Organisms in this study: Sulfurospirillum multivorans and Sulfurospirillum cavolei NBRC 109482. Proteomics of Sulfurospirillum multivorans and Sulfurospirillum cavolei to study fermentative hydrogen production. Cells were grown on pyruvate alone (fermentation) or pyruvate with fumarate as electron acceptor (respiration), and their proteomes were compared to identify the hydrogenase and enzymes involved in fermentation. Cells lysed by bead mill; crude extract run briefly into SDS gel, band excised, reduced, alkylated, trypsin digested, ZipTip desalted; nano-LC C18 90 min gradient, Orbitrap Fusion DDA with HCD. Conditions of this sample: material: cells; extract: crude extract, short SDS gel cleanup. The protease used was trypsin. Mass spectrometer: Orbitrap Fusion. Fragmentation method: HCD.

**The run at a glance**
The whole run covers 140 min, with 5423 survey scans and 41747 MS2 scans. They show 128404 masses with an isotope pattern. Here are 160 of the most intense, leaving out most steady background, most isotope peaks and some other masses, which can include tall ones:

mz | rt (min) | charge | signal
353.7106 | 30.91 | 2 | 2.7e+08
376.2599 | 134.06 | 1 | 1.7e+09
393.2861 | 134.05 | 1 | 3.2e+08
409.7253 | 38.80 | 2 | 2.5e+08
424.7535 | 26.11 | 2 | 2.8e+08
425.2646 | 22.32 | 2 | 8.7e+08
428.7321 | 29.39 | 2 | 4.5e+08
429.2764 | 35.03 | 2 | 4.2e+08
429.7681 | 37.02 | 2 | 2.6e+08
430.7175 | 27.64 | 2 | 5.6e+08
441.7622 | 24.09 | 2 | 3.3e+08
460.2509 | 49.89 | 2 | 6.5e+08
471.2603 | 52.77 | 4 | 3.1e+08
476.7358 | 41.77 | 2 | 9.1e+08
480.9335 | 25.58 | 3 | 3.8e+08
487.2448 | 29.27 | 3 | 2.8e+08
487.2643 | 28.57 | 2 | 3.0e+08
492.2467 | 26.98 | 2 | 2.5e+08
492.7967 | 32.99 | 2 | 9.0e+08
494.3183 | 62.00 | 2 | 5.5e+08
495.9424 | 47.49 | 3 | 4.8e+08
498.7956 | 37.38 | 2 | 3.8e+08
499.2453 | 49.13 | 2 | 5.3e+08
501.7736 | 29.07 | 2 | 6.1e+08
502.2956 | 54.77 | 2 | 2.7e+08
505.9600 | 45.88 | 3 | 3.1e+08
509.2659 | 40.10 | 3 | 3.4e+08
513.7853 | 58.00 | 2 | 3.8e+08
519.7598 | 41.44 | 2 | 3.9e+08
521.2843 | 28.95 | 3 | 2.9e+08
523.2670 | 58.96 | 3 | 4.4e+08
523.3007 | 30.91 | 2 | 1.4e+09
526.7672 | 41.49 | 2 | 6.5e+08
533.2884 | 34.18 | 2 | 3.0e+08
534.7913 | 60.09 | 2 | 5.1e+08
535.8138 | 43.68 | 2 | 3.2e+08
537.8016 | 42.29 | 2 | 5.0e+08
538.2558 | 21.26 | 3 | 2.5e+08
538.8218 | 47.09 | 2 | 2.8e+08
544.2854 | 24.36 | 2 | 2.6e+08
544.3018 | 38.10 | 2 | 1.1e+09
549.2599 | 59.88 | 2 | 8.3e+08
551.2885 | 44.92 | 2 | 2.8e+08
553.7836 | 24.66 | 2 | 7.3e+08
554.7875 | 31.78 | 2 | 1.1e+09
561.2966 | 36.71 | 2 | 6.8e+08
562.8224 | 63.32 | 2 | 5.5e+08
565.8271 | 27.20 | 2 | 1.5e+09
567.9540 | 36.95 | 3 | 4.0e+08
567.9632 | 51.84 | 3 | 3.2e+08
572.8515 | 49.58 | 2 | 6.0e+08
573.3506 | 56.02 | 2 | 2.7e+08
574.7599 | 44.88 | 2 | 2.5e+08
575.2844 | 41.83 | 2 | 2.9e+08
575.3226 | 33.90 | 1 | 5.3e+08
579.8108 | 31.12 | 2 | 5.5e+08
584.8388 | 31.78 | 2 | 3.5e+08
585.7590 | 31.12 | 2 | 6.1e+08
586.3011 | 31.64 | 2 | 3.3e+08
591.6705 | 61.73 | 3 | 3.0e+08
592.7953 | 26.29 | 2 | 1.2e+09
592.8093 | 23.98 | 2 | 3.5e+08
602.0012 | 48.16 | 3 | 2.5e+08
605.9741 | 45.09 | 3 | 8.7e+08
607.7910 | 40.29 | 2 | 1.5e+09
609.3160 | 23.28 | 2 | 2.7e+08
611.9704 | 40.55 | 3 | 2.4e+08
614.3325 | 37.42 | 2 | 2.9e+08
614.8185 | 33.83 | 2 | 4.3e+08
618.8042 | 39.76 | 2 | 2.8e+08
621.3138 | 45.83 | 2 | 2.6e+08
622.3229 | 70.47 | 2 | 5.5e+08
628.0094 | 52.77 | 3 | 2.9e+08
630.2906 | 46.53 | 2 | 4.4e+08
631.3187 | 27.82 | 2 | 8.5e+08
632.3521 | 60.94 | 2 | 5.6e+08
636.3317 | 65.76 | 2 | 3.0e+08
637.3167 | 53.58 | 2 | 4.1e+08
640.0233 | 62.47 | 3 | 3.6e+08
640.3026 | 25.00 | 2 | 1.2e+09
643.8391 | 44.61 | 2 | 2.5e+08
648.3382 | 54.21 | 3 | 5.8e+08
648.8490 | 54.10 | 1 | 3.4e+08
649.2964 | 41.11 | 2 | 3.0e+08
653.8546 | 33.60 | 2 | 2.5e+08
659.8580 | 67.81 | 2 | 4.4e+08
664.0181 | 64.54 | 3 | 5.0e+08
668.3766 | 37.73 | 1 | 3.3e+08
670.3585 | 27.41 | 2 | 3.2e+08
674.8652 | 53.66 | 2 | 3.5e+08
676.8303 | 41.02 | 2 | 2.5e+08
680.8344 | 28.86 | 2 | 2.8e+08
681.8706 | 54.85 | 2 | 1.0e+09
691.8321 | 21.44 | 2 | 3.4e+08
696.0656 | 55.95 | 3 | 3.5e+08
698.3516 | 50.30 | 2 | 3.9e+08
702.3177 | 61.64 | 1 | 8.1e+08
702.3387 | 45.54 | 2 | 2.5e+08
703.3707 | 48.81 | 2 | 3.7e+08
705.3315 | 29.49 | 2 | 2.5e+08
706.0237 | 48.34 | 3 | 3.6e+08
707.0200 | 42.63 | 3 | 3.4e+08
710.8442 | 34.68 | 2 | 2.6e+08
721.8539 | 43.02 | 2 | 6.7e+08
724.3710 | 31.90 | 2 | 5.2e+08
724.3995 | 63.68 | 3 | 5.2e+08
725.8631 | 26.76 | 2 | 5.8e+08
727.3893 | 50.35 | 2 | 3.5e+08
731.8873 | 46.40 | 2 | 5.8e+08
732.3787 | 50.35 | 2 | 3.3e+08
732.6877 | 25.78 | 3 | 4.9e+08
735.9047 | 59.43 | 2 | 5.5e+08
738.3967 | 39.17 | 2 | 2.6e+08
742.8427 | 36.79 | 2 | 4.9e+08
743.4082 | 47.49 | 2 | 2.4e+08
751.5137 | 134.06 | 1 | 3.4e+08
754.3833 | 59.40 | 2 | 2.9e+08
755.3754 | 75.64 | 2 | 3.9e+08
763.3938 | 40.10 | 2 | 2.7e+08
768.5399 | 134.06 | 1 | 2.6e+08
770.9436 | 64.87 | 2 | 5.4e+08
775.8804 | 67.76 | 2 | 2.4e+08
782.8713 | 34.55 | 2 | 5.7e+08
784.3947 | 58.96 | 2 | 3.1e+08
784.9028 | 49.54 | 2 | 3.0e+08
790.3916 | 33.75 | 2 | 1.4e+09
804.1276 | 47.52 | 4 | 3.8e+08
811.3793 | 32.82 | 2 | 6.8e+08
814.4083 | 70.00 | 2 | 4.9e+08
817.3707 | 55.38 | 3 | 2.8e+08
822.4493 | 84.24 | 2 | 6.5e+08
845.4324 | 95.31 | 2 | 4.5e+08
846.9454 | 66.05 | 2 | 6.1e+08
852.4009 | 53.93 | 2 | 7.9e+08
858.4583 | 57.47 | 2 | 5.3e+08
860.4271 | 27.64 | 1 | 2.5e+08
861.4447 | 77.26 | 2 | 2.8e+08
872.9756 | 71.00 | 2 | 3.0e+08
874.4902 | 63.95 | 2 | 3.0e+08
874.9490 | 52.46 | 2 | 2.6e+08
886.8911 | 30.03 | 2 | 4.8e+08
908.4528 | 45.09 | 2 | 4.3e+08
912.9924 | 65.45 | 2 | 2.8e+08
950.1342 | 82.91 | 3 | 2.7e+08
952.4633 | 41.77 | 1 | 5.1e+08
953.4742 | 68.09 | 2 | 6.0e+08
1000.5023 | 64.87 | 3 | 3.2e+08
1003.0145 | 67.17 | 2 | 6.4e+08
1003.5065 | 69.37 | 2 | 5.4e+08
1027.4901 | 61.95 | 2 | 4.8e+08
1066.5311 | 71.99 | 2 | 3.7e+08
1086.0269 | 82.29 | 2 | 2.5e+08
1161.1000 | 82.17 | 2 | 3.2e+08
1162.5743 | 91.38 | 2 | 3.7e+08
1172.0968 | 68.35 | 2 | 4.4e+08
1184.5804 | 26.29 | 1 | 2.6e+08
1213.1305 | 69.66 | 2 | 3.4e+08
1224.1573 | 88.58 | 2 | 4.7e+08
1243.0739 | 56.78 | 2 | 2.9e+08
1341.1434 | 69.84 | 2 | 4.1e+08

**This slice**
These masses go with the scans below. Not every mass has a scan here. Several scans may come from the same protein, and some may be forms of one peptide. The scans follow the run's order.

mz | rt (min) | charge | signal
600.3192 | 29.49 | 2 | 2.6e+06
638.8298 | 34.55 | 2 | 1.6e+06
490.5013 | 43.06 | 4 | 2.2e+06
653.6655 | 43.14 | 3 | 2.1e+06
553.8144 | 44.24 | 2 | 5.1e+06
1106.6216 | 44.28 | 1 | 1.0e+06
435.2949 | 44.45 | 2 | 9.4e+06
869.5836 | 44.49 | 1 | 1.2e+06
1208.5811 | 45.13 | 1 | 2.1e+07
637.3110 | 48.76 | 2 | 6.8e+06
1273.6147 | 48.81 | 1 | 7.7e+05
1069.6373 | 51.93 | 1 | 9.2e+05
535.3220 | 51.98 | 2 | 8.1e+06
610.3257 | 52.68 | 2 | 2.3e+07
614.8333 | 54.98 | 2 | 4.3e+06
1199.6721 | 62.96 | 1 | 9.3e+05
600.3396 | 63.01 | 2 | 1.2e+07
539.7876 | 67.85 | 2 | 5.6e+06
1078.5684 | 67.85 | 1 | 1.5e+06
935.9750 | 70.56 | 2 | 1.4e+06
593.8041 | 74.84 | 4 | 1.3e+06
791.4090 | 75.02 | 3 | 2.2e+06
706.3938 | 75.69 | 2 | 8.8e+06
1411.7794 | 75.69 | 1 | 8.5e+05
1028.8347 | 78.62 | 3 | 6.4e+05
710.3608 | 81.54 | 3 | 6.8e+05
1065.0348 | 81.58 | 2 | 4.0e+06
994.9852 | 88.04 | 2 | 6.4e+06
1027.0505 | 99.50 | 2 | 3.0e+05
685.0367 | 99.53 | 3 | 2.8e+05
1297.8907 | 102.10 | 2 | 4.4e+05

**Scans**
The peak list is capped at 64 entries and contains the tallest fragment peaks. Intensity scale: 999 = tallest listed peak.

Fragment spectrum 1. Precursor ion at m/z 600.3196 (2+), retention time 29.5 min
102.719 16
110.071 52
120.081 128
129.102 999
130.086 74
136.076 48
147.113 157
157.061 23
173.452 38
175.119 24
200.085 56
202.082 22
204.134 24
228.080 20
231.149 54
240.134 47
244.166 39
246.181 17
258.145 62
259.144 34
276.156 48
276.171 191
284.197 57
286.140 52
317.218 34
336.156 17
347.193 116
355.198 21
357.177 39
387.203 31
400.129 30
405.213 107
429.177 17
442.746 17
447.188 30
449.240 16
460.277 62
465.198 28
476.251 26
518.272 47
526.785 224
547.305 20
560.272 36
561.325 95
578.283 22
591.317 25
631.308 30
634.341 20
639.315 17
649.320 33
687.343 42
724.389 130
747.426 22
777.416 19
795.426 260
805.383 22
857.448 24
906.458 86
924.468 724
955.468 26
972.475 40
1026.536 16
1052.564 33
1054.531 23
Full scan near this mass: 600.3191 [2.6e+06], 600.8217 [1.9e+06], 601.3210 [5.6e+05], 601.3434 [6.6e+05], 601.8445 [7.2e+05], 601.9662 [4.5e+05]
Sequences that fit:
- FKEAYTLAEK: 0.99
Fragment ions: 120.081 (imm. F); 129.102 (y1-H2O); 130.086 (y1-NH3); 136.076 (imm. Y); 147.113 (y1); 258.145 (y2-H2O); 259.144 (b2-NH3); 276.156 (y2); 276.171 (b2); 336.156 (int AYT); 347.193 (y3); 387.203 (b3-H2O); 405.213 (b3); 449.240 (int AYTL); 460.277 (y4); 465.198 (int EAYT); 476.251 (b4); 518.272 (y9-NH3²⁺); 526.785 (y9²⁺); 561.325 (y5); 591.317 (parent-H2O²⁺); 639.315 (b5); 724.389 (y6); 777.416 (y7-H2O); 795.426 (y7); 1052.564 (y9)

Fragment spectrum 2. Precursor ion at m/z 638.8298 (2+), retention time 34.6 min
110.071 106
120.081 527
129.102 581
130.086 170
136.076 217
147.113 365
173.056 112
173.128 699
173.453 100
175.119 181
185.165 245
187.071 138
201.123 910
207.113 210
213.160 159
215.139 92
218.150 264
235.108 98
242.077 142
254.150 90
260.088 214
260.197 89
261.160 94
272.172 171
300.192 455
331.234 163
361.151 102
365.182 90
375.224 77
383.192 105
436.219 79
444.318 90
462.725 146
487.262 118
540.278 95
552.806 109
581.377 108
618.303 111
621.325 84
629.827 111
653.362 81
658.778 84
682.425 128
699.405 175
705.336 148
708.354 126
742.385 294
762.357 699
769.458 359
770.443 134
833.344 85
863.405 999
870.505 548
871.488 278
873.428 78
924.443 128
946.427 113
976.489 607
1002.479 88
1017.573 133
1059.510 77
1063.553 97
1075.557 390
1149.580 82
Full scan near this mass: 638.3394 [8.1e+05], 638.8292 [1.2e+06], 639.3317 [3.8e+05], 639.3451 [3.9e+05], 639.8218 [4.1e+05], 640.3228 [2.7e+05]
Sequences that fit:
- N[Deamidated]GSFTSTHIIAK: 0.95
Fragment ions: 110.071 (imm. H); 120.081 (imm. F); 129.102 (y1-H2O); 130.086 (y1-NH3); 147.113 (y1); 173.056 (b2); 201.123 (y2-NH3); 218.150 (y2); 242.077 (b3-H2O); 260.088 (b3); 331.234 (y3); 444.318 (y4); 552.806 (y10²⁺); 581.377 (y5); 629.827 (parent-H2O²⁺); 682.425 (y6); 769.458 (y7); 833.344 (b8); 870.505 (y8); 946.427 (b9); 1017.573 (y9); 1059.510 (b10)

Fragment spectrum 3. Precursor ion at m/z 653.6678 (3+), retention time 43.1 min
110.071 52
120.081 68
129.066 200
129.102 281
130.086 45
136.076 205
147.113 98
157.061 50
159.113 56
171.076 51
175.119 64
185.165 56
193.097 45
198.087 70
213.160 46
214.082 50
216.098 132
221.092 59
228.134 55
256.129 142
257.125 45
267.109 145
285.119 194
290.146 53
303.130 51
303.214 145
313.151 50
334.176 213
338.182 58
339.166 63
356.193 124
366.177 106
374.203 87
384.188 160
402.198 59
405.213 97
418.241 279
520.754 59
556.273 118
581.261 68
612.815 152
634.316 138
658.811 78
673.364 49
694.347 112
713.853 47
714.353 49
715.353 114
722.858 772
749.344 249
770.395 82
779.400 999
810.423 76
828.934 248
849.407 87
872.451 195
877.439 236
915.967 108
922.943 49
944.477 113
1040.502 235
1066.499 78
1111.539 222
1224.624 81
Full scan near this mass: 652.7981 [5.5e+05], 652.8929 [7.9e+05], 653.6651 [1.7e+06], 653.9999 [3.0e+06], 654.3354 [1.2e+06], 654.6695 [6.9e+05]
Sequences that fit:
- AGSSVLGYLAYKDTDDRK: 0.99
Fragment ions: 129.066 (b2); 129.102 (y1-H2O); 130.086 (y1-NH3); 136.076 (imm. Y); 147.113 (y1); 185.165 (int VL-CO); 193.097 (int GY-CO); 198.087 (b3-H2O); 213.160 (int VL); 216.098 (b3); 221.092 (int GY); 285.119 (b4-H2O); 303.130 (b4); 303.214 (y2); 334.176 (int LGY); 374.203 (a5); 384.188 (b5-H2O); 402.198 (b5); 405.213 (int GYLA); 418.241 (y3); 520.754 (y8²⁺); 556.273 (y9²⁺); 612.815 (y10²⁺); 634.316 (y5); 694.347 (y11²⁺); 722.858 (y12²⁺); 749.344 (y6); 770.395 (y13-H2O²⁺); 779.400 (y13²⁺); 828.934 (y14²⁺); 872.451 (y15²⁺); 877.439 (y7); 915.967 (y16²⁺); 944.477 (y17²⁺); 1040.502 (y8); 1111.539 (y9); 1224.624 (y10)

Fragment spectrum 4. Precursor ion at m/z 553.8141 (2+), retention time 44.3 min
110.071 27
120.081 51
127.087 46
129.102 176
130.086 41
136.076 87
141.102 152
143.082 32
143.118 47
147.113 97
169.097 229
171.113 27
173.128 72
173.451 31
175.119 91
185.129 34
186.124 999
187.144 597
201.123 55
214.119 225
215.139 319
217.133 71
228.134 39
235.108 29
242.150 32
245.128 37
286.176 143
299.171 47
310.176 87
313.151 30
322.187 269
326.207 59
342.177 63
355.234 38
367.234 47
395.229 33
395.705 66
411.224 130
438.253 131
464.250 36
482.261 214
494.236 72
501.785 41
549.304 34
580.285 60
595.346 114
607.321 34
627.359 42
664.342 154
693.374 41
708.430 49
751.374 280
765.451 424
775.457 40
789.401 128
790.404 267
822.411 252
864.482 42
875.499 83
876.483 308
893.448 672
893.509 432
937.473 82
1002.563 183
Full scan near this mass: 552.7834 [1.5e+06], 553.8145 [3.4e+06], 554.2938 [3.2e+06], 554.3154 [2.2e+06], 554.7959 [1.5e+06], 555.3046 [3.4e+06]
Sequences that fit:
- NVQGLIATYK: 0.99
Fragment ions: 129.102 (y1-H2O); 130.086 (y1-NH3); 136.076 (imm. Y); 147.113 (y1); 186.124 (a2); 214.119 (b2); 299.171 (int QGL); 310.176 (y2); 342.177 (b3); 355.234 (int GLIA); 411.224 (y3); 438.253 (y8-H2O²⁺); 464.250 (y4-H2O); 482.261 (y4); 595.346 (y5); 708.430 (y6); 765.451 (y7); 875.499 (y8-H2O); 876.483 (y8-NH3); 893.509 (y8)
Likely also present: TLAASGIGDFR, 2+, precursor 554.29. Ions: 175.119 (y1); 215.139 (b2); 286.176 (b3); 322.187 (y2); 494.236 (y4); 607.321 (y5); 664.342 (y6); 751.374 (y7); 822.411 (y8); 893.448 (y9)

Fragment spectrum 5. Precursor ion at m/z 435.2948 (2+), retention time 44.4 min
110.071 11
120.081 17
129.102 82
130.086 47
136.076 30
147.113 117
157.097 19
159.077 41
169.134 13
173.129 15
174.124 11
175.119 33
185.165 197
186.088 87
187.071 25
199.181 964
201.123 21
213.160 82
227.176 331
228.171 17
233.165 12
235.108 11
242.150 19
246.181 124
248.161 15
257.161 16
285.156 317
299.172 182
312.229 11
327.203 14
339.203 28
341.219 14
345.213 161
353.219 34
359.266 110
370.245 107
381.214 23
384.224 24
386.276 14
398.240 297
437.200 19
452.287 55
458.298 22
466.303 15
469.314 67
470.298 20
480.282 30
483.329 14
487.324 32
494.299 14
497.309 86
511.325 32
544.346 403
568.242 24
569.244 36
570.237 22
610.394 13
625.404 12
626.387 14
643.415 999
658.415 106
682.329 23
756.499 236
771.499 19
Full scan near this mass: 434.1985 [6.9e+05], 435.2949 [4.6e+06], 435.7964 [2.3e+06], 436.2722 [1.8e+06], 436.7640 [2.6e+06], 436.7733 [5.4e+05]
Sequences that fit:
- LLVGQLVK: 0.99
Fragment ions: 129.102 (y1-H2O); 130.086 (y1-NH3); 147.113 (y1); 157.097 (int VG); 185.165 (int LV-CO); 186.088 (int GQ); 199.181 (a2); 213.160 (int LV); 227.176 (b2); 228.171 (y2-H2O); 242.150 (int QL); 246.181 (y2); 285.156 (int VGQ); 299.172 (int GQL); 341.219 (int QLV); 359.266 (y3); 398.240 (int LVGQ); 469.314 (y4-H2O); 470.298 (y4-NH3); 483.329 (a5); 487.324 (y4); 494.299 (b5-NH3); 511.325 (b5); 544.346 (y5); 626.387 (y6-NH3); 643.415 (y6); 756.499 (y7)

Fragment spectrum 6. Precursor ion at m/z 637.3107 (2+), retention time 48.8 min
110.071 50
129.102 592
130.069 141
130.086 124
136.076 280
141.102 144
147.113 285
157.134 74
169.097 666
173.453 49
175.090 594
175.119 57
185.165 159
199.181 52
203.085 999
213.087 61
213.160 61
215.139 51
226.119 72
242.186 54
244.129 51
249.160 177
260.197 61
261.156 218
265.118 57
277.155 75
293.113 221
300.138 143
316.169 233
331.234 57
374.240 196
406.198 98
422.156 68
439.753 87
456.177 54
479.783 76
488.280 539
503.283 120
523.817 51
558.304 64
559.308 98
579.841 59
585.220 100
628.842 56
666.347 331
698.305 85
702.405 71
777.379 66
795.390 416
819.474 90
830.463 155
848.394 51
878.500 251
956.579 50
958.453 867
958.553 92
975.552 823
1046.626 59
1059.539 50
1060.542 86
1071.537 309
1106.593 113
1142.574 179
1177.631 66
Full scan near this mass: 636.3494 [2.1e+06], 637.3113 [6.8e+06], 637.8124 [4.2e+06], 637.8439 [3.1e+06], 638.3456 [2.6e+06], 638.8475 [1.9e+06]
Sequences that fit:
- MAIYEYELNK: 0.99
Fragment ions: 129.102 (y1-H2O); 130.086 (y1-NH3); 136.076 (imm. Y); 147.113 (y1); 175.090 (a2); 203.085 (b2); 244.129 (y2-NH3); 249.160 (int IY-CO); 261.156 (y2); 265.118 (int YE-CO); 277.155 (int IY); 293.113 (int YE); 316.169 (b3); 374.240 (y3); 406.198 (int IYE); 422.156 (int EYE); 456.177 (int YEY); 503.283 (y4); 585.220 (int YEYE); 666.347 (y5); 777.379 (y6-H2O); 795.390 (y6); 958.453 (y7); 1071.537 (y8); 1142.574 (y9)

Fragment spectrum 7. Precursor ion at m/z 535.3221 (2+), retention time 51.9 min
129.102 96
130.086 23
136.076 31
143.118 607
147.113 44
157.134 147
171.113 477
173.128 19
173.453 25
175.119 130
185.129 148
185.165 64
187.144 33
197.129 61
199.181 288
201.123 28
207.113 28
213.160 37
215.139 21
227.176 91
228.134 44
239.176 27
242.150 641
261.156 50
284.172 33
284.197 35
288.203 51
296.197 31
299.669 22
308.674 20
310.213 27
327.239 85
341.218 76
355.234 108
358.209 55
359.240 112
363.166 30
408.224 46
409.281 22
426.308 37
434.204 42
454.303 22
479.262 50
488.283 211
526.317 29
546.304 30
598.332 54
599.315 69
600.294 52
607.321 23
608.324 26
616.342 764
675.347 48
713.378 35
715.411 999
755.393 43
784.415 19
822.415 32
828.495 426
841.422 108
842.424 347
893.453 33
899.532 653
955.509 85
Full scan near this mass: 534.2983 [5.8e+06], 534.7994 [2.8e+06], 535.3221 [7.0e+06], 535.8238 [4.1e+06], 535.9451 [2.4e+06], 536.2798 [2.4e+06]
Sequences that fit:
- GIALVQEALR: 0.99
Fragment ions: 143.118 (a2); 157.134 (int IA-CO); 171.113 (b2); 175.119 (y1); 185.129 (int IA); 185.165 (int LV-CO); 213.160 (int LV); 228.134 (int VQ); 242.150 (b3); 284.197 (int ALV); 288.203 (y2); 299.669 (y5-H2O²⁺); 308.674 (y5²⁺); 327.239 (a4); 341.218 (int LVQ); 355.234 (b4); 358.209 (y6²⁺); 359.240 (y3); 426.308 (a5); 454.303 (b5); 488.283 (y4); 526.317 (parent-H2O²⁺); 598.332 (y5-H2O); 599.315 (y5-NH3); 616.342 (y5); 715.411 (y6); 828.495 (y7); 899.532 (y8)
Likely also present: KGFNVEFAINMAHK, 3+, precursor 535.95. Ions: 147.113 (y1); 284.172 (y2); 546.304 (b5); 600.294 (y5); 675.347 (b6); 713.378 (y6); 784.415 (y7); 822.415 (b7); 893.453 (b8)

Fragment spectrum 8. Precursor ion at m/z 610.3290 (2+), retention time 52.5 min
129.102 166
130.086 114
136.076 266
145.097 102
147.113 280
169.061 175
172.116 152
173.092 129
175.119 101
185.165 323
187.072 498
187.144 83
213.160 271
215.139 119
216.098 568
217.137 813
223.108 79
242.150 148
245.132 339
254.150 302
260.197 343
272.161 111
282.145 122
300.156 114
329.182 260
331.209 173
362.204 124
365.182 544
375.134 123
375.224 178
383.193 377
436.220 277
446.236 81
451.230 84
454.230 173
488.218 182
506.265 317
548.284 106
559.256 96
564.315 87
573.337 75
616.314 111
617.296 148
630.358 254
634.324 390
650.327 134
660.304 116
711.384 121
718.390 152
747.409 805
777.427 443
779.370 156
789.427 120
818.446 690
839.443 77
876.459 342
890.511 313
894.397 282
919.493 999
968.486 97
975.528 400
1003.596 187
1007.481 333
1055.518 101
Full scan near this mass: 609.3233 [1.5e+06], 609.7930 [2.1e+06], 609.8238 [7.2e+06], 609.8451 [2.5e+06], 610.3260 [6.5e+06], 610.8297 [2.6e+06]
Sequences that fit:
- MIVSAGLWSQK: 0.99
Fragment ions: 129.102 (y1-H2O); 130.086 (y1-NH3); 147.113 (y1); 217.137 (a2); 245.132 (b2); 362.204 (y3); 548.284 (y4); 718.390 (y6); 789.427 (y7); 876.459 (y8); 975.528 (y9)
Likely also present: EGITALQMDIK, 2+, precursor 609.82. Ions: 187.072 (b2); 260.197 (y2); 300.156 (b3); 375.224 (y3); 506.265 (y4); 634.324 (y5); 747.409 (y6); 818.446 (y7); 919.493 (y8)

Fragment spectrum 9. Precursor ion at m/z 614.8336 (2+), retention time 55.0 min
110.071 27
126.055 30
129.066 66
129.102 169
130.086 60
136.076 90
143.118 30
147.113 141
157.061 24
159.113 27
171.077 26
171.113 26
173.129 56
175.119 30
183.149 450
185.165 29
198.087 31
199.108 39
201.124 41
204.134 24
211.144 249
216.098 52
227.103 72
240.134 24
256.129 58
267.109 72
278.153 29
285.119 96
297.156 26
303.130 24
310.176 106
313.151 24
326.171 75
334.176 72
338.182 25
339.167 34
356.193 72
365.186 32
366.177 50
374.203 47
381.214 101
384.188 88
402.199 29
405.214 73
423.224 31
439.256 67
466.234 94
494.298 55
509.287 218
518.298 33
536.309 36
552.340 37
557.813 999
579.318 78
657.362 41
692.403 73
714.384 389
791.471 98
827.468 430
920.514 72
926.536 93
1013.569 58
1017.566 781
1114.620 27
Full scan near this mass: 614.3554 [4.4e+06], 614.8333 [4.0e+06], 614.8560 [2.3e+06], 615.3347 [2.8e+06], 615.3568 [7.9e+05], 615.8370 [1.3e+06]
Relative to scan 3, this peptide measures about 730.33 Da lighter. The peaks in common include scan 3's b2, b3, b4, b5 and y1. Moved by the same mass, divided by the ion's charge: scan 3's y8 to 310.176 (y2 here), y9 to 381.214 (y3 here), y10 to 494.298 (y4 here), y17²⁺ to 579.318 (y11²⁺ here).
Sequences that fit:
- AGSSVLGYLAYK: 0.99
Fragment ions: 129.066 (b2); 129.102 (y1-H2O); 130.086 (y1-NH3); 136.076 (imm. Y); 147.113 (y1); 198.087 (b3-H2O); 216.098 (b3); 285.119 (b4-H2O); 303.130 (b4); 310.176 (y2); 334.176 (int LGY); 374.203 (a5); 381.214 (y3); 384.188 (b5-H2O); 402.199 (b5); 405.214 (int GYLA); 494.298 (y4); 579.318 (y11²⁺); 657.362 (y5); 714.384 (y6); 827.468 (y7); 926.536 (y8); 1013.569 (y9)
Likely also present: LPPEVIITSMK, 2+, precursor 614.35. Ions: 211.144 (b2); 278.153 (y2); 365.186 (y3); 466.234 (y4); 536.309 (b5); 692.403 (y6); 791.471 (y7); 920.514 (y8); 1017.566 (y9); 1114.620 (y10)

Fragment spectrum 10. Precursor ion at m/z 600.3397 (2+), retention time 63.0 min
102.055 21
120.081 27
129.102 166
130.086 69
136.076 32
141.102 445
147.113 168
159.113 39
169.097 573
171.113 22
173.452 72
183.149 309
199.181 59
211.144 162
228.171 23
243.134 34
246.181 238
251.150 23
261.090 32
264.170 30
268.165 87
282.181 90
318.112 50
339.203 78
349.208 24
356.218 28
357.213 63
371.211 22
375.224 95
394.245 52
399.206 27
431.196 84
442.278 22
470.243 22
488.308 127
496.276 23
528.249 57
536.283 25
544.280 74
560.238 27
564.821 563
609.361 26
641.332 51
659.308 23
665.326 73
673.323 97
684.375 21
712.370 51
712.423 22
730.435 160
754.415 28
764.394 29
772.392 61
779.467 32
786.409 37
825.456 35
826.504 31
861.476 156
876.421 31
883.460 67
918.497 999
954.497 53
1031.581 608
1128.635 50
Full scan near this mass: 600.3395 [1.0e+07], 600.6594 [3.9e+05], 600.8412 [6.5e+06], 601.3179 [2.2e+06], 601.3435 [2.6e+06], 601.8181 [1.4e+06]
Sequences that fit:
- APLGMEILEVK: 0.99
Fragment ions: 102.055 (imm. E); 129.102 (y1-H2O); 130.086 (y1-NH3); 141.102 (a2); 147.113 (y1); 169.097 (b2); 171.113 (int LG); 183.149 (int PL-CO); 211.144 (int PL); 228.171 (y2-H2O); 243.134 (int EI); 246.181 (y2); 261.090 (int ME); 264.170 (b3-H2O); 268.165 (int PLG); 282.181 (b3); 318.112 (int GME); 339.203 (b4); 356.218 (int EIL); 357.213 (y3-H2O); 375.224 (y3); 399.206 (int PLGM); 431.196 (int LGME); 470.243 (b5); 488.308 (y4); 528.249 (int PLGME); 564.821 (y10²⁺); 641.332 (int PLGMEI); 684.375 (a7); 712.370 (b7); 712.423 (y6-H2O); 730.435 (y6); 825.456 (b8); 861.476 (y7); 918.497 (y8); 954.497 (b9); 1031.581 (y9); 1128.635 (y10)
Likely also present: HIVADEVEQGLLFTTK, 3+, precursor 600.66. Ions: 251.150 (b2); 349.208 (y3); 496.276 (y4); 536.283 (b5); 609.361 (y5); 665.326 (b6); 764.394 (b7); 779.467 (y7)

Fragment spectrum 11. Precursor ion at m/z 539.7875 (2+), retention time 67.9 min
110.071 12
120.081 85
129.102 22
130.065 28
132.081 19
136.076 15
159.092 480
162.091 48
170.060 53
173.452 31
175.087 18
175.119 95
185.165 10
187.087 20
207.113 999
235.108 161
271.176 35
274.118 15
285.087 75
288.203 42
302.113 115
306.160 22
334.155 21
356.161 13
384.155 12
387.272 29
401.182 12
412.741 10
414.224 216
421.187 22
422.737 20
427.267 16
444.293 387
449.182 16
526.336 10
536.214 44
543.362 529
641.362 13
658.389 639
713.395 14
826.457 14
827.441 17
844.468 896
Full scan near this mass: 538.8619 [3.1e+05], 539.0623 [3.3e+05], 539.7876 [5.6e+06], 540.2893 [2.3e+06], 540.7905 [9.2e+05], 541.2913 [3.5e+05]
Sequences that fit:
- SFWDVGVLR: 0.99
Fragment ions: 120.081 (imm. F); 159.092 (imm. W); 175.119 (y1); 207.113 (a2); 235.108 (b2); 271.176 (y2-NH3); 274.118 (int WD-CO); 288.203 (y2); 302.113 (int WD); 306.160 (int FW-CO); 334.155 (int FW); 387.272 (y3); 401.182 (int WDV); 414.224 (y7-NH3²⁺); 421.187 (b3); 422.737 (y7²⁺); 427.267 (y4-NH3); 444.293 (y4); 449.182 (int FWD); 526.336 (y5-NH3); 536.214 (b4); 543.362 (y5); 641.362 (y6-NH3); 658.389 (y6); 826.457 (y7-H2O); 827.441 (y7-NH3); 844.468 (y7)

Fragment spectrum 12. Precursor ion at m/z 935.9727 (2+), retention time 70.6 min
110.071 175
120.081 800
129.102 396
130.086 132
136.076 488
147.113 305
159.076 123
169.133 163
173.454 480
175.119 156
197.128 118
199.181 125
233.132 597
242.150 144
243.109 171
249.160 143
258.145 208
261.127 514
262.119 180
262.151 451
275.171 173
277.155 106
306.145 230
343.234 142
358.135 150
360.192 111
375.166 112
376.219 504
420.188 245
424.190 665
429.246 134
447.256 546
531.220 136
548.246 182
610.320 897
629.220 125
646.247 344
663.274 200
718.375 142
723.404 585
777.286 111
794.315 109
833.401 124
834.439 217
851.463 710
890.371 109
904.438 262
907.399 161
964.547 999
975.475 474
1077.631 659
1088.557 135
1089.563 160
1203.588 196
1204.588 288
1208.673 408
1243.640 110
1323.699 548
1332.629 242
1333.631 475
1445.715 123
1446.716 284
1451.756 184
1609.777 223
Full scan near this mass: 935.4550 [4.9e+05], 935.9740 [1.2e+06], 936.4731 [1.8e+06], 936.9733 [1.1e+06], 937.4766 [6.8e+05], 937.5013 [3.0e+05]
Sequences that fit:
- TGFNQDMLLQIYATQK: 0.99
Fragment ions: 120.081 (imm. F); 129.102 (y1-H2O); 130.086 (y1-NH3); 136.076 (imm. Y); 147.113 (y1); 159.076 (b2); 242.150 (int LQ); 243.109 (int NQ); 249.160 (int IY-CO); 258.145 (y2-NH3); 262.119 (int FN); 275.171 (y2); 277.155 (int IY); 306.145 (b3); 358.135 (int NQD); 376.219 (y3); 420.188 (b4); 429.246 (y4-H2O); 447.256 (y4); 531.220 (b5-NH3); 548.246 (b5); 610.320 (y5); 646.247 (b6-NH3); 663.274 (b6); 723.404 (y6); 777.286 (b7-NH3); 794.315 (b7); 834.439 (y7-NH3); 851.463 (y7); 890.371 (b8-NH3); 907.399 (b8); 964.547 (y8); 1077.631 (y9); 1208.673 (y10); 1323.699 (y11); 1451.756 (y12)
Likely also present: M[Oxidation]IYIEDIAADEVLDSR, 2+, precursor 934.95. Ions: 175.119 (y1); 261.127 (b2); 262.151 (y2); 424.190 (b3); 718.375 (y6); 833.401 (y7); 904.438 (y8); 975.475 (y9); 1088.557 (y10); 1203.588 (y11); 1332.629 (y12); 1445.715 (y13)

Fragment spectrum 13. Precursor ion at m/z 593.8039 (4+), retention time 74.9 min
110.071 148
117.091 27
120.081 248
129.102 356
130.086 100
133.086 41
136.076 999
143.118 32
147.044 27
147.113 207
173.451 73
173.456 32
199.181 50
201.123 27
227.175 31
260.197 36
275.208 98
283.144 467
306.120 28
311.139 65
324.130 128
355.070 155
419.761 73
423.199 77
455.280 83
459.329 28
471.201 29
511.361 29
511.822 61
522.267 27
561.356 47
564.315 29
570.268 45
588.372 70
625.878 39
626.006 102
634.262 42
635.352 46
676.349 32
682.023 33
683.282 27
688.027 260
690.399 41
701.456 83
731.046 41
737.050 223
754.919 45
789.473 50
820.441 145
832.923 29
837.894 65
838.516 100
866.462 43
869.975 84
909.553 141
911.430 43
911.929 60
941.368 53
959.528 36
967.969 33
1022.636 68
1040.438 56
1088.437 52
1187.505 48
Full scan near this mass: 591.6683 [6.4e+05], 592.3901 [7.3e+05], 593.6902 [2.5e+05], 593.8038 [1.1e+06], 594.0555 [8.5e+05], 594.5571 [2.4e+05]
Sequences that fit:
- YFGEHVMEEEVIAHIEAIKK: 0.99
Fragment ions: 110.071 (imm. H); 120.081 (imm. F); 129.102 (y1-H2O); 130.086 (y1-NH3); 136.076 (imm. Y); 147.113 (y1); 275.208 (y2); 283.144 (a2); 306.120 (int GEH-H2O); 311.139 (b2); 324.130 (int GEH); 419.761 (y7²⁺); 423.199 (int GEHV); 455.280 (y8²⁺); 459.329 (y4); 471.201 (int FGEH); 511.822 (y9²⁺); 561.356 (y10²⁺); 588.372 (y5); 625.878 (y11²⁺); 626.006 (y16³⁺); 634.262 (b5); 688.027 (y18³⁺); 690.399 (y12²⁺); 701.456 (y6); 737.050 (y19³⁺); 754.919 (y13²⁺); 820.441 (y14²⁺); 838.516 (y7); 869.975 (y15²⁺); 909.553 (y8); 1022.636 (y9)

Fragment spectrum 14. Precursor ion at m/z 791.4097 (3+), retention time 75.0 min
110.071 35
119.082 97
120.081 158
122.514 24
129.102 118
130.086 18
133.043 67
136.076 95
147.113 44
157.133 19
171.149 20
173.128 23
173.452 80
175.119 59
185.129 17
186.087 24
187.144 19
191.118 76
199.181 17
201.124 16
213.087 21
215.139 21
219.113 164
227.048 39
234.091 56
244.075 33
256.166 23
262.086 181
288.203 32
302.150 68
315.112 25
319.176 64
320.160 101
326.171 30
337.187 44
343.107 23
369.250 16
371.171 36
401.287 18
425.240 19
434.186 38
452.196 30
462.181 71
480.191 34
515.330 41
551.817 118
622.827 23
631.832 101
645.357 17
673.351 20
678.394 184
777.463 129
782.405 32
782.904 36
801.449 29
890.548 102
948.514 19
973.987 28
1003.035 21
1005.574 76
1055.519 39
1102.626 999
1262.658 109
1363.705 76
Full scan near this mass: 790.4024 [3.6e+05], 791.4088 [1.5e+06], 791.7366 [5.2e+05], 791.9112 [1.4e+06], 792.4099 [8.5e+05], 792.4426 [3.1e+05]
Sequences that fit:
- YFGEHVMEEEVIAHIEAIKK: 0.60
- another sequence or form: 0.40
Fragment ions: 110.071 (imm. H); 120.081 (imm. F); 129.102 (y1-H2O); 130.086 (y1-NH3); 136.076 (imm. Y); 147.113 (y1); 1003.035 (y17²⁺)

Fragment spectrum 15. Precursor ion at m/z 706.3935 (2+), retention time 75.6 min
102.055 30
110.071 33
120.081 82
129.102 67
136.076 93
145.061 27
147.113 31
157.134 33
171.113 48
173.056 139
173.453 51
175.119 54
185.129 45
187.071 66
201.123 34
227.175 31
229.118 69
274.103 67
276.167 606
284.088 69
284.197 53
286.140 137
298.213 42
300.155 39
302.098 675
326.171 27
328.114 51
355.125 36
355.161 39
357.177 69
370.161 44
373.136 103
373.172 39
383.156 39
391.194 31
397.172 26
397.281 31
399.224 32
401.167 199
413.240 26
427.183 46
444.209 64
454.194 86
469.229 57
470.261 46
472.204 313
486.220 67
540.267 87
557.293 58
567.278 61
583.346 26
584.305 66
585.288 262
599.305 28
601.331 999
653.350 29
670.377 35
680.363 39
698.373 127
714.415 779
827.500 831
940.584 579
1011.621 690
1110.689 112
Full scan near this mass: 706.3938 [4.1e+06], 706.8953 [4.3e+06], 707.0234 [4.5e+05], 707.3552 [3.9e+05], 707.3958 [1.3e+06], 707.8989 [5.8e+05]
Sequences that fit:
- DGEVALLLPLDTR: 0.99
Fragment ions: 102.055 (imm. E); 145.061 (a2); 157.134 (int AL-CO); 171.113 (int VA); 173.056 (b2); 175.119 (y1); 185.129 (int AL); 187.071 (int GE); 201.123 (int EV-CO); 227.175 (int LL); 229.118 (int EV); 274.103 (a3); 276.167 (y2); 284.088 (b3-H2O); 284.197 (int VAL); 286.140 (int GEV); 298.213 (int ALL); 300.155 (int EVA); 302.098 (b3); 326.171 (int PLD); 357.177 (int GEVA); 373.172 (a4); 383.156 (b4-H2O); 391.194 (y3); 397.281 (int VALL); 401.167 (b4); 413.240 (int EVAL); 444.209 (a5); 454.194 (b5-H2O); 472.204 (b5); 557.293 (a6); 567.278 (b6-H2O); 584.305 (y5-NH3); 585.288 (b6); 601.331 (y5); 670.377 (a7); 680.363 (b7-H2O); 698.373 (b7); 714.415 (y6); 827.500 (y7); 940.584 (y8); 1011.621 (y9); 1110.689 (y10)

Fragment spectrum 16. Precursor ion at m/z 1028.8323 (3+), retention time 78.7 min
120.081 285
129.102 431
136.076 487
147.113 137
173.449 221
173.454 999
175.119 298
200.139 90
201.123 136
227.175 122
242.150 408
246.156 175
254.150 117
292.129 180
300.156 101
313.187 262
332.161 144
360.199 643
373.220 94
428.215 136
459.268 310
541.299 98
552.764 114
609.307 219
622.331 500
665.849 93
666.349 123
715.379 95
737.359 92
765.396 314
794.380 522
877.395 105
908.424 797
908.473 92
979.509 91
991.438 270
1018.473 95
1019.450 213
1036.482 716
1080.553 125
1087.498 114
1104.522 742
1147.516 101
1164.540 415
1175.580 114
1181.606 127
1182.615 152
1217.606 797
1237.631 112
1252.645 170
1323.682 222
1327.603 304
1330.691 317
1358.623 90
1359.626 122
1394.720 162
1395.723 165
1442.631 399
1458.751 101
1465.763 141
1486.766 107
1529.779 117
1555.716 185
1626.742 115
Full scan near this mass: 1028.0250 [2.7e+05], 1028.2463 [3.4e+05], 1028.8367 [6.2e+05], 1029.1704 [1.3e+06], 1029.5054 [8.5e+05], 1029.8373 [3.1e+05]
Sequences that fit:
- KVFEEEDNLILQALDYQQNGDYVNAR: 0.99
Fragment ions: 120.081 (imm. F); 136.076 (imm. Y); 175.119 (y1); 227.175 (int LI); 242.150 (int LQ); 246.156 (y2); 292.129 (int YQ); 300.156 (int ALD); 313.187 (int LQA); 360.199 (y3); 428.215 (int QALD); 459.268 (y4); 552.764 (b9²⁺); 609.307 (b10²⁺); 622.331 (y5); 665.849 (b11²⁺); 666.349 (b11²⁺ isotope); 737.359 (y6); 765.396 (b13²⁺); 794.380 (y7); 877.395 (b7); 908.424 (y8); 991.438 (b8); 1018.473 (y9-H2O); 1019.450 (y9-NH3); 1036.482 (y9); 1087.498 (b9-NH3); 1104.522 (b9); 1147.516 (y10-NH3); 1164.540 (y10); 1217.606 (b10); 1327.603 (y11); 1330.691 (b11); 1442.631 (y12); 1458.751 (b12); 1529.779 (b13); 1555.716 (y13); 1626.742 (y14)

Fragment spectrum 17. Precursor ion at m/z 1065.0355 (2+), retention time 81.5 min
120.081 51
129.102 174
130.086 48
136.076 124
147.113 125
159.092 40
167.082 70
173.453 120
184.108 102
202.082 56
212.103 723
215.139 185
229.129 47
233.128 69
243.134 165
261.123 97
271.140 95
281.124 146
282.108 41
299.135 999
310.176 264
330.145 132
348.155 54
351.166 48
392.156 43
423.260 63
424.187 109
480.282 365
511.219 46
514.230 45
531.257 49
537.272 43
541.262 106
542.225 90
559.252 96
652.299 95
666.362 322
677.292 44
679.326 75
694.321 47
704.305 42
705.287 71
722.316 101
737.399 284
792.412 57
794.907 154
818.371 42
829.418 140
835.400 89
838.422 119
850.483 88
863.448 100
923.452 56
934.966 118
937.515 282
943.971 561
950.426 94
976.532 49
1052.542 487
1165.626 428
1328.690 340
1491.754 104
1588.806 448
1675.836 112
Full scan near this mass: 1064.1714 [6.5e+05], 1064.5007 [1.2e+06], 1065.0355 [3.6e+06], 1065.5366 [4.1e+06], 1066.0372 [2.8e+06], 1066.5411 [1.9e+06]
Sequences that fit:
- LEPNSPYYLDSLAWGLYK: 0.99
Fragment ions: 129.102 (y1-H2O); 130.086 (y1-NH3); 136.076 (imm. Y); 147.113 (y1); 159.092 (imm. W); 184.108 (int PN-CO); 202.082 (int NS); 212.103 (int PN); 215.139 (a2); 233.128 (int PY-CO); 243.134 (b2); 261.123 (int PY); 281.124 (int PNS-H2O); 299.135 (int PNS); 310.176 (y2); 330.145 (int SPY-H2O); 348.155 (int SPY); 423.260 (y3); 424.187 (int PYY); 480.282 (y4); 511.219 (int SPYY); 537.272 (int PYYL); 541.262 (b5); 559.252 (int PNSPY); 652.299 (int PYYLD); 666.362 (y5); 722.316 (int PNSPYY); 737.399 (y6); 794.907 (y13²⁺); 829.418 (y14-H2O²⁺); 838.422 (y14²⁺); 850.483 (y7); 934.966 (y16-H2O²⁺); 937.515 (y8); 943.971 (y16²⁺); 1052.542 (y9); 1165.626 (y10); 1328.690 (y11); 1491.754 (y12); 1588.806 (y13); 1675.836 (y14)

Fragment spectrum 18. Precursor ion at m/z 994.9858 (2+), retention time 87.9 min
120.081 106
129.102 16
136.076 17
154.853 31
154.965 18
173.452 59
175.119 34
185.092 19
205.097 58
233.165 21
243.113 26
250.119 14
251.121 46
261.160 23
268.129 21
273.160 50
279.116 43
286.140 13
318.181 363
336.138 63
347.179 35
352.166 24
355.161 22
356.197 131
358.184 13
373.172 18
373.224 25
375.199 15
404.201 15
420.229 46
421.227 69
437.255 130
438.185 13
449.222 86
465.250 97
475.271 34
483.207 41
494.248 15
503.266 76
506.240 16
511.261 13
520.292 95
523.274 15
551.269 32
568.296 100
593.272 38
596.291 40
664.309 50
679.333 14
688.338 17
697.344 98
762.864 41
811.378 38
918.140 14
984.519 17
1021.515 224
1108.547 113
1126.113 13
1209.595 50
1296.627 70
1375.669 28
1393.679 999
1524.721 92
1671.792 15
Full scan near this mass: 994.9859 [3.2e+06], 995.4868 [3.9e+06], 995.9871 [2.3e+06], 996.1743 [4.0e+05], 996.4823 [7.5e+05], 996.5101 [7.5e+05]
Sequences that fit:
- FGLFMPSTSPLFASMAER: 0.99
Fragment ions: 120.081 (imm. F); 175.119 (y1); 185.092 (int PS); 205.097 (b2); 233.165 (int LF-CO); 251.121 (int FM-CO); 261.160 (int LF); 268.129 (int PST-H2O); 279.116 (int FM); 286.140 (int PST); 318.181 (b3); 373.172 (int PSTS); 375.199 (y3); 437.255 (a4); 449.222 (int GLFM); 465.250 (b4); 506.240 (y4); 511.261 (y9²⁺); 568.296 (a5); 593.272 (y5); 596.291 (b5); 664.309 (y6); 688.338 (y13-H2O²⁺); 697.344 (y13²⁺); 762.864 (y14²⁺); 811.378 (y7); 1021.515 (y9); 1108.547 (y10); 1209.595 (y11); 1296.627 (y12); 1375.669 (y13-H2O); 1393.679 (y13); 1524.721 (y14); 1671.792 (y15)

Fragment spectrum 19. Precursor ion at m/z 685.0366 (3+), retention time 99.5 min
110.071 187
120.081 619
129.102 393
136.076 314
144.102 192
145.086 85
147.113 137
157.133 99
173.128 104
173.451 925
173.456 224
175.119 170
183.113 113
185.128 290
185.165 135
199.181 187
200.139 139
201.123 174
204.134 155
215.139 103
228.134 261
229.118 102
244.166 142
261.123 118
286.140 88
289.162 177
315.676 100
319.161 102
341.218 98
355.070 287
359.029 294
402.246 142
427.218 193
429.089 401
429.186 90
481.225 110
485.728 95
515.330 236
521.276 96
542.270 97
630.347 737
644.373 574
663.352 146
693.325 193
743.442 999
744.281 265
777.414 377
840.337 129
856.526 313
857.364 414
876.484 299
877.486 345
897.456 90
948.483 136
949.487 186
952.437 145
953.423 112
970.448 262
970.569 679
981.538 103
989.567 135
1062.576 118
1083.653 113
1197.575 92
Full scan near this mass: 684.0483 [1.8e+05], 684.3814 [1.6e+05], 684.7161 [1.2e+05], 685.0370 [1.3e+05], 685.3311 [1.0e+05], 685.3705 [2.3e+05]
Sequences that fit:
- QEQNEDILINIVELLNR: 0.99
Fragment ions: 145.086 (y2²⁺); 175.119 (y1); 289.162 (y2); 341.218 (int LIN); 402.246 (y3); 515.330 (y4); 644.373 (y5); 743.442 (y6); 744.281 (b6); 840.337 (b7-NH3); 856.526 (y7); 857.364 (b7); 952.437 (b8-H2O); 953.423 (b8-NH3); 970.448 (b8); 970.569 (y8); 1083.653 (y9); 1197.575 (b10)
Likely also present: IAAPYFLGDLIVFPTLDGK, 3+, precursor 684.05. Ions: 147.113 (y1); 185.128 (b2); 204.134 (y2); 319.161 (y3); 630.347 (y6); 663.352 (b6); 777.414 (y7); 876.484 (y8); 948.483 (b9); 989.567 (y9)

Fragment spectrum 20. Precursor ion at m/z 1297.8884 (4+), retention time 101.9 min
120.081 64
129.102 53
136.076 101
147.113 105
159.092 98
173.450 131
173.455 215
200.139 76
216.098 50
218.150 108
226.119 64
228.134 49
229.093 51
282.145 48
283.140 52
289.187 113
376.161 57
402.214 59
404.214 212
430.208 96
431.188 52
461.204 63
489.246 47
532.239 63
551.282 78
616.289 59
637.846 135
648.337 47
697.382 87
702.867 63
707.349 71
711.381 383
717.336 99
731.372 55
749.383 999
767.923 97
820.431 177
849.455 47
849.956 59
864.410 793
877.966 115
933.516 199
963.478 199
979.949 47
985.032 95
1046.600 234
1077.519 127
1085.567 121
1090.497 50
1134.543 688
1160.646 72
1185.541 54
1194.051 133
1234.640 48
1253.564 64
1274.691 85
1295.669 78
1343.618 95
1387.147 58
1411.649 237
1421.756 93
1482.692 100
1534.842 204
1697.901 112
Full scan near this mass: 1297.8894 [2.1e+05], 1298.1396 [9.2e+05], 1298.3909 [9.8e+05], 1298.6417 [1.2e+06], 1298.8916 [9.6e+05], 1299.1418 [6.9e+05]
Sequences that fit: not identified

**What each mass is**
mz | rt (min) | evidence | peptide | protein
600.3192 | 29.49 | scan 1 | FKEAYTLAEK | Uncharacterized protein (A0AA86DZU4)
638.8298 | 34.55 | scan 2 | N[Deamidated]GSFTSTHIIAK | psd2
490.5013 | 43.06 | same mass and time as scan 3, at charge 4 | AGSSVLGYLAYKDTDDRK | psd2
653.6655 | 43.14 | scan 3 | AGSSVLGYLAYKDTDDRK | psd2
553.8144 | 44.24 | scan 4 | NVQGLIATYK | Uncharacterized protein (A0AA86DZU4)
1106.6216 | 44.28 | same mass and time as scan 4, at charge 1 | NVQGLIATYK | Uncharacterized protein (A0AA86DZU4)
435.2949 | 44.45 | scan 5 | LLVGQLVK | Uncharacterized protein (A0AA86DZU4)
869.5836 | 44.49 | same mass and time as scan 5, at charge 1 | LLVGQLVK | Uncharacterized protein (A0AA86DZU4)
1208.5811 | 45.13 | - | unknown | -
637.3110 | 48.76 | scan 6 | MAIYEYELNK | Uncharacterized protein (A0AA86DZU4)
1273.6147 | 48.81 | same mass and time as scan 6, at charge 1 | MAIYEYELNK | Uncharacterized protein (A0AA86DZU4)
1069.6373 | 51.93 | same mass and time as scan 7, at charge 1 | GIALVQEALR | Uncharacterized protein (A0AA86DZU4)
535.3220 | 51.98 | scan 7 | GIALVQEALR | Uncharacterized protein (A0AA86DZU4)
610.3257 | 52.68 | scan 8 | MIVSAGLWSQK | psd2
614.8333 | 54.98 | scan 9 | AGSSVLGYLAYK | psd2
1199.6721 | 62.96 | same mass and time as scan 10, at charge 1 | APLGMEILEVK | psd2
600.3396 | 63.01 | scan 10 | APLGMEILEVK | psd2
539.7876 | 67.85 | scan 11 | SFWDVGVLR | psd2
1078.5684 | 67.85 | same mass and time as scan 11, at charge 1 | SFWDVGVLR | psd2
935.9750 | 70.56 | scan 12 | TGFNQDMLLQIYATQK | Uncharacterized protein (A0AA86DZU4)
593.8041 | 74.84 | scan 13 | YFGEHVMEEEVIAHIEAIKK | Uncharacterized protein (A0AA86DZU4)
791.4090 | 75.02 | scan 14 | YFGEHVMEEEVIAHIEAIKK (uncertain) | Uncharacterized protein (A0AA86DZU4), if the peptide is right
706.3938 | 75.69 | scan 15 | DGEVALLLPLDTR | psd2
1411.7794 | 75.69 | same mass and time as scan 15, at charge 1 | DGEVALLLPLDTR | psd2
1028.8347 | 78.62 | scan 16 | KVFEEEDNLILQALDYQQNGDYVNAR | Uncharacterized protein (A0AA86DZU4)
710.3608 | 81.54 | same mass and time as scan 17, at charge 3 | LEPNSPYYLDSLAWGLYK | Uncharacterized protein (A0AA86DZU4)
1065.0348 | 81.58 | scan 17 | LEPNSPYYLDSLAWGLYK | Uncharacterized protein (A0AA86DZU4)
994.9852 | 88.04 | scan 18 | FGLFMPSTSPLFASMAER | psd2
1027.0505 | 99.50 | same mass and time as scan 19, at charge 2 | QEQNEDILINIVELLNR | Uncharacterized protein (A0AA86DZU4)
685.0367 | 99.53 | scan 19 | QEQNEDILINIVELLNR | Uncharacterized protein (A0AA86DZU4)
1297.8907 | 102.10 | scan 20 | unknown | -

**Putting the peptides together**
- Scans 1, 4, 5, 6, 7, 12, 13, 16, 17 and 19: 10 peptides of Uncharacterized protein (SMUL_1627, A0AA86DZU4). These scans cover residues 31-56, 107-114, 164-180, 218-227, 262-277, 279-288, 302-311, 356-383 and 396-415 of its 421 residues. Scan 14 may belong here too.
- Scans 2, 3, 8, 9, 10, 11, 15 and 18: 8 peptides of Phosphatidylserine decarboxylase proenzyme (psd2, A0AA86AQ30). These scans cover residues 3-14, 96-115, 118-135, 149-159, 180-192 and 203-220 of its 220 residues.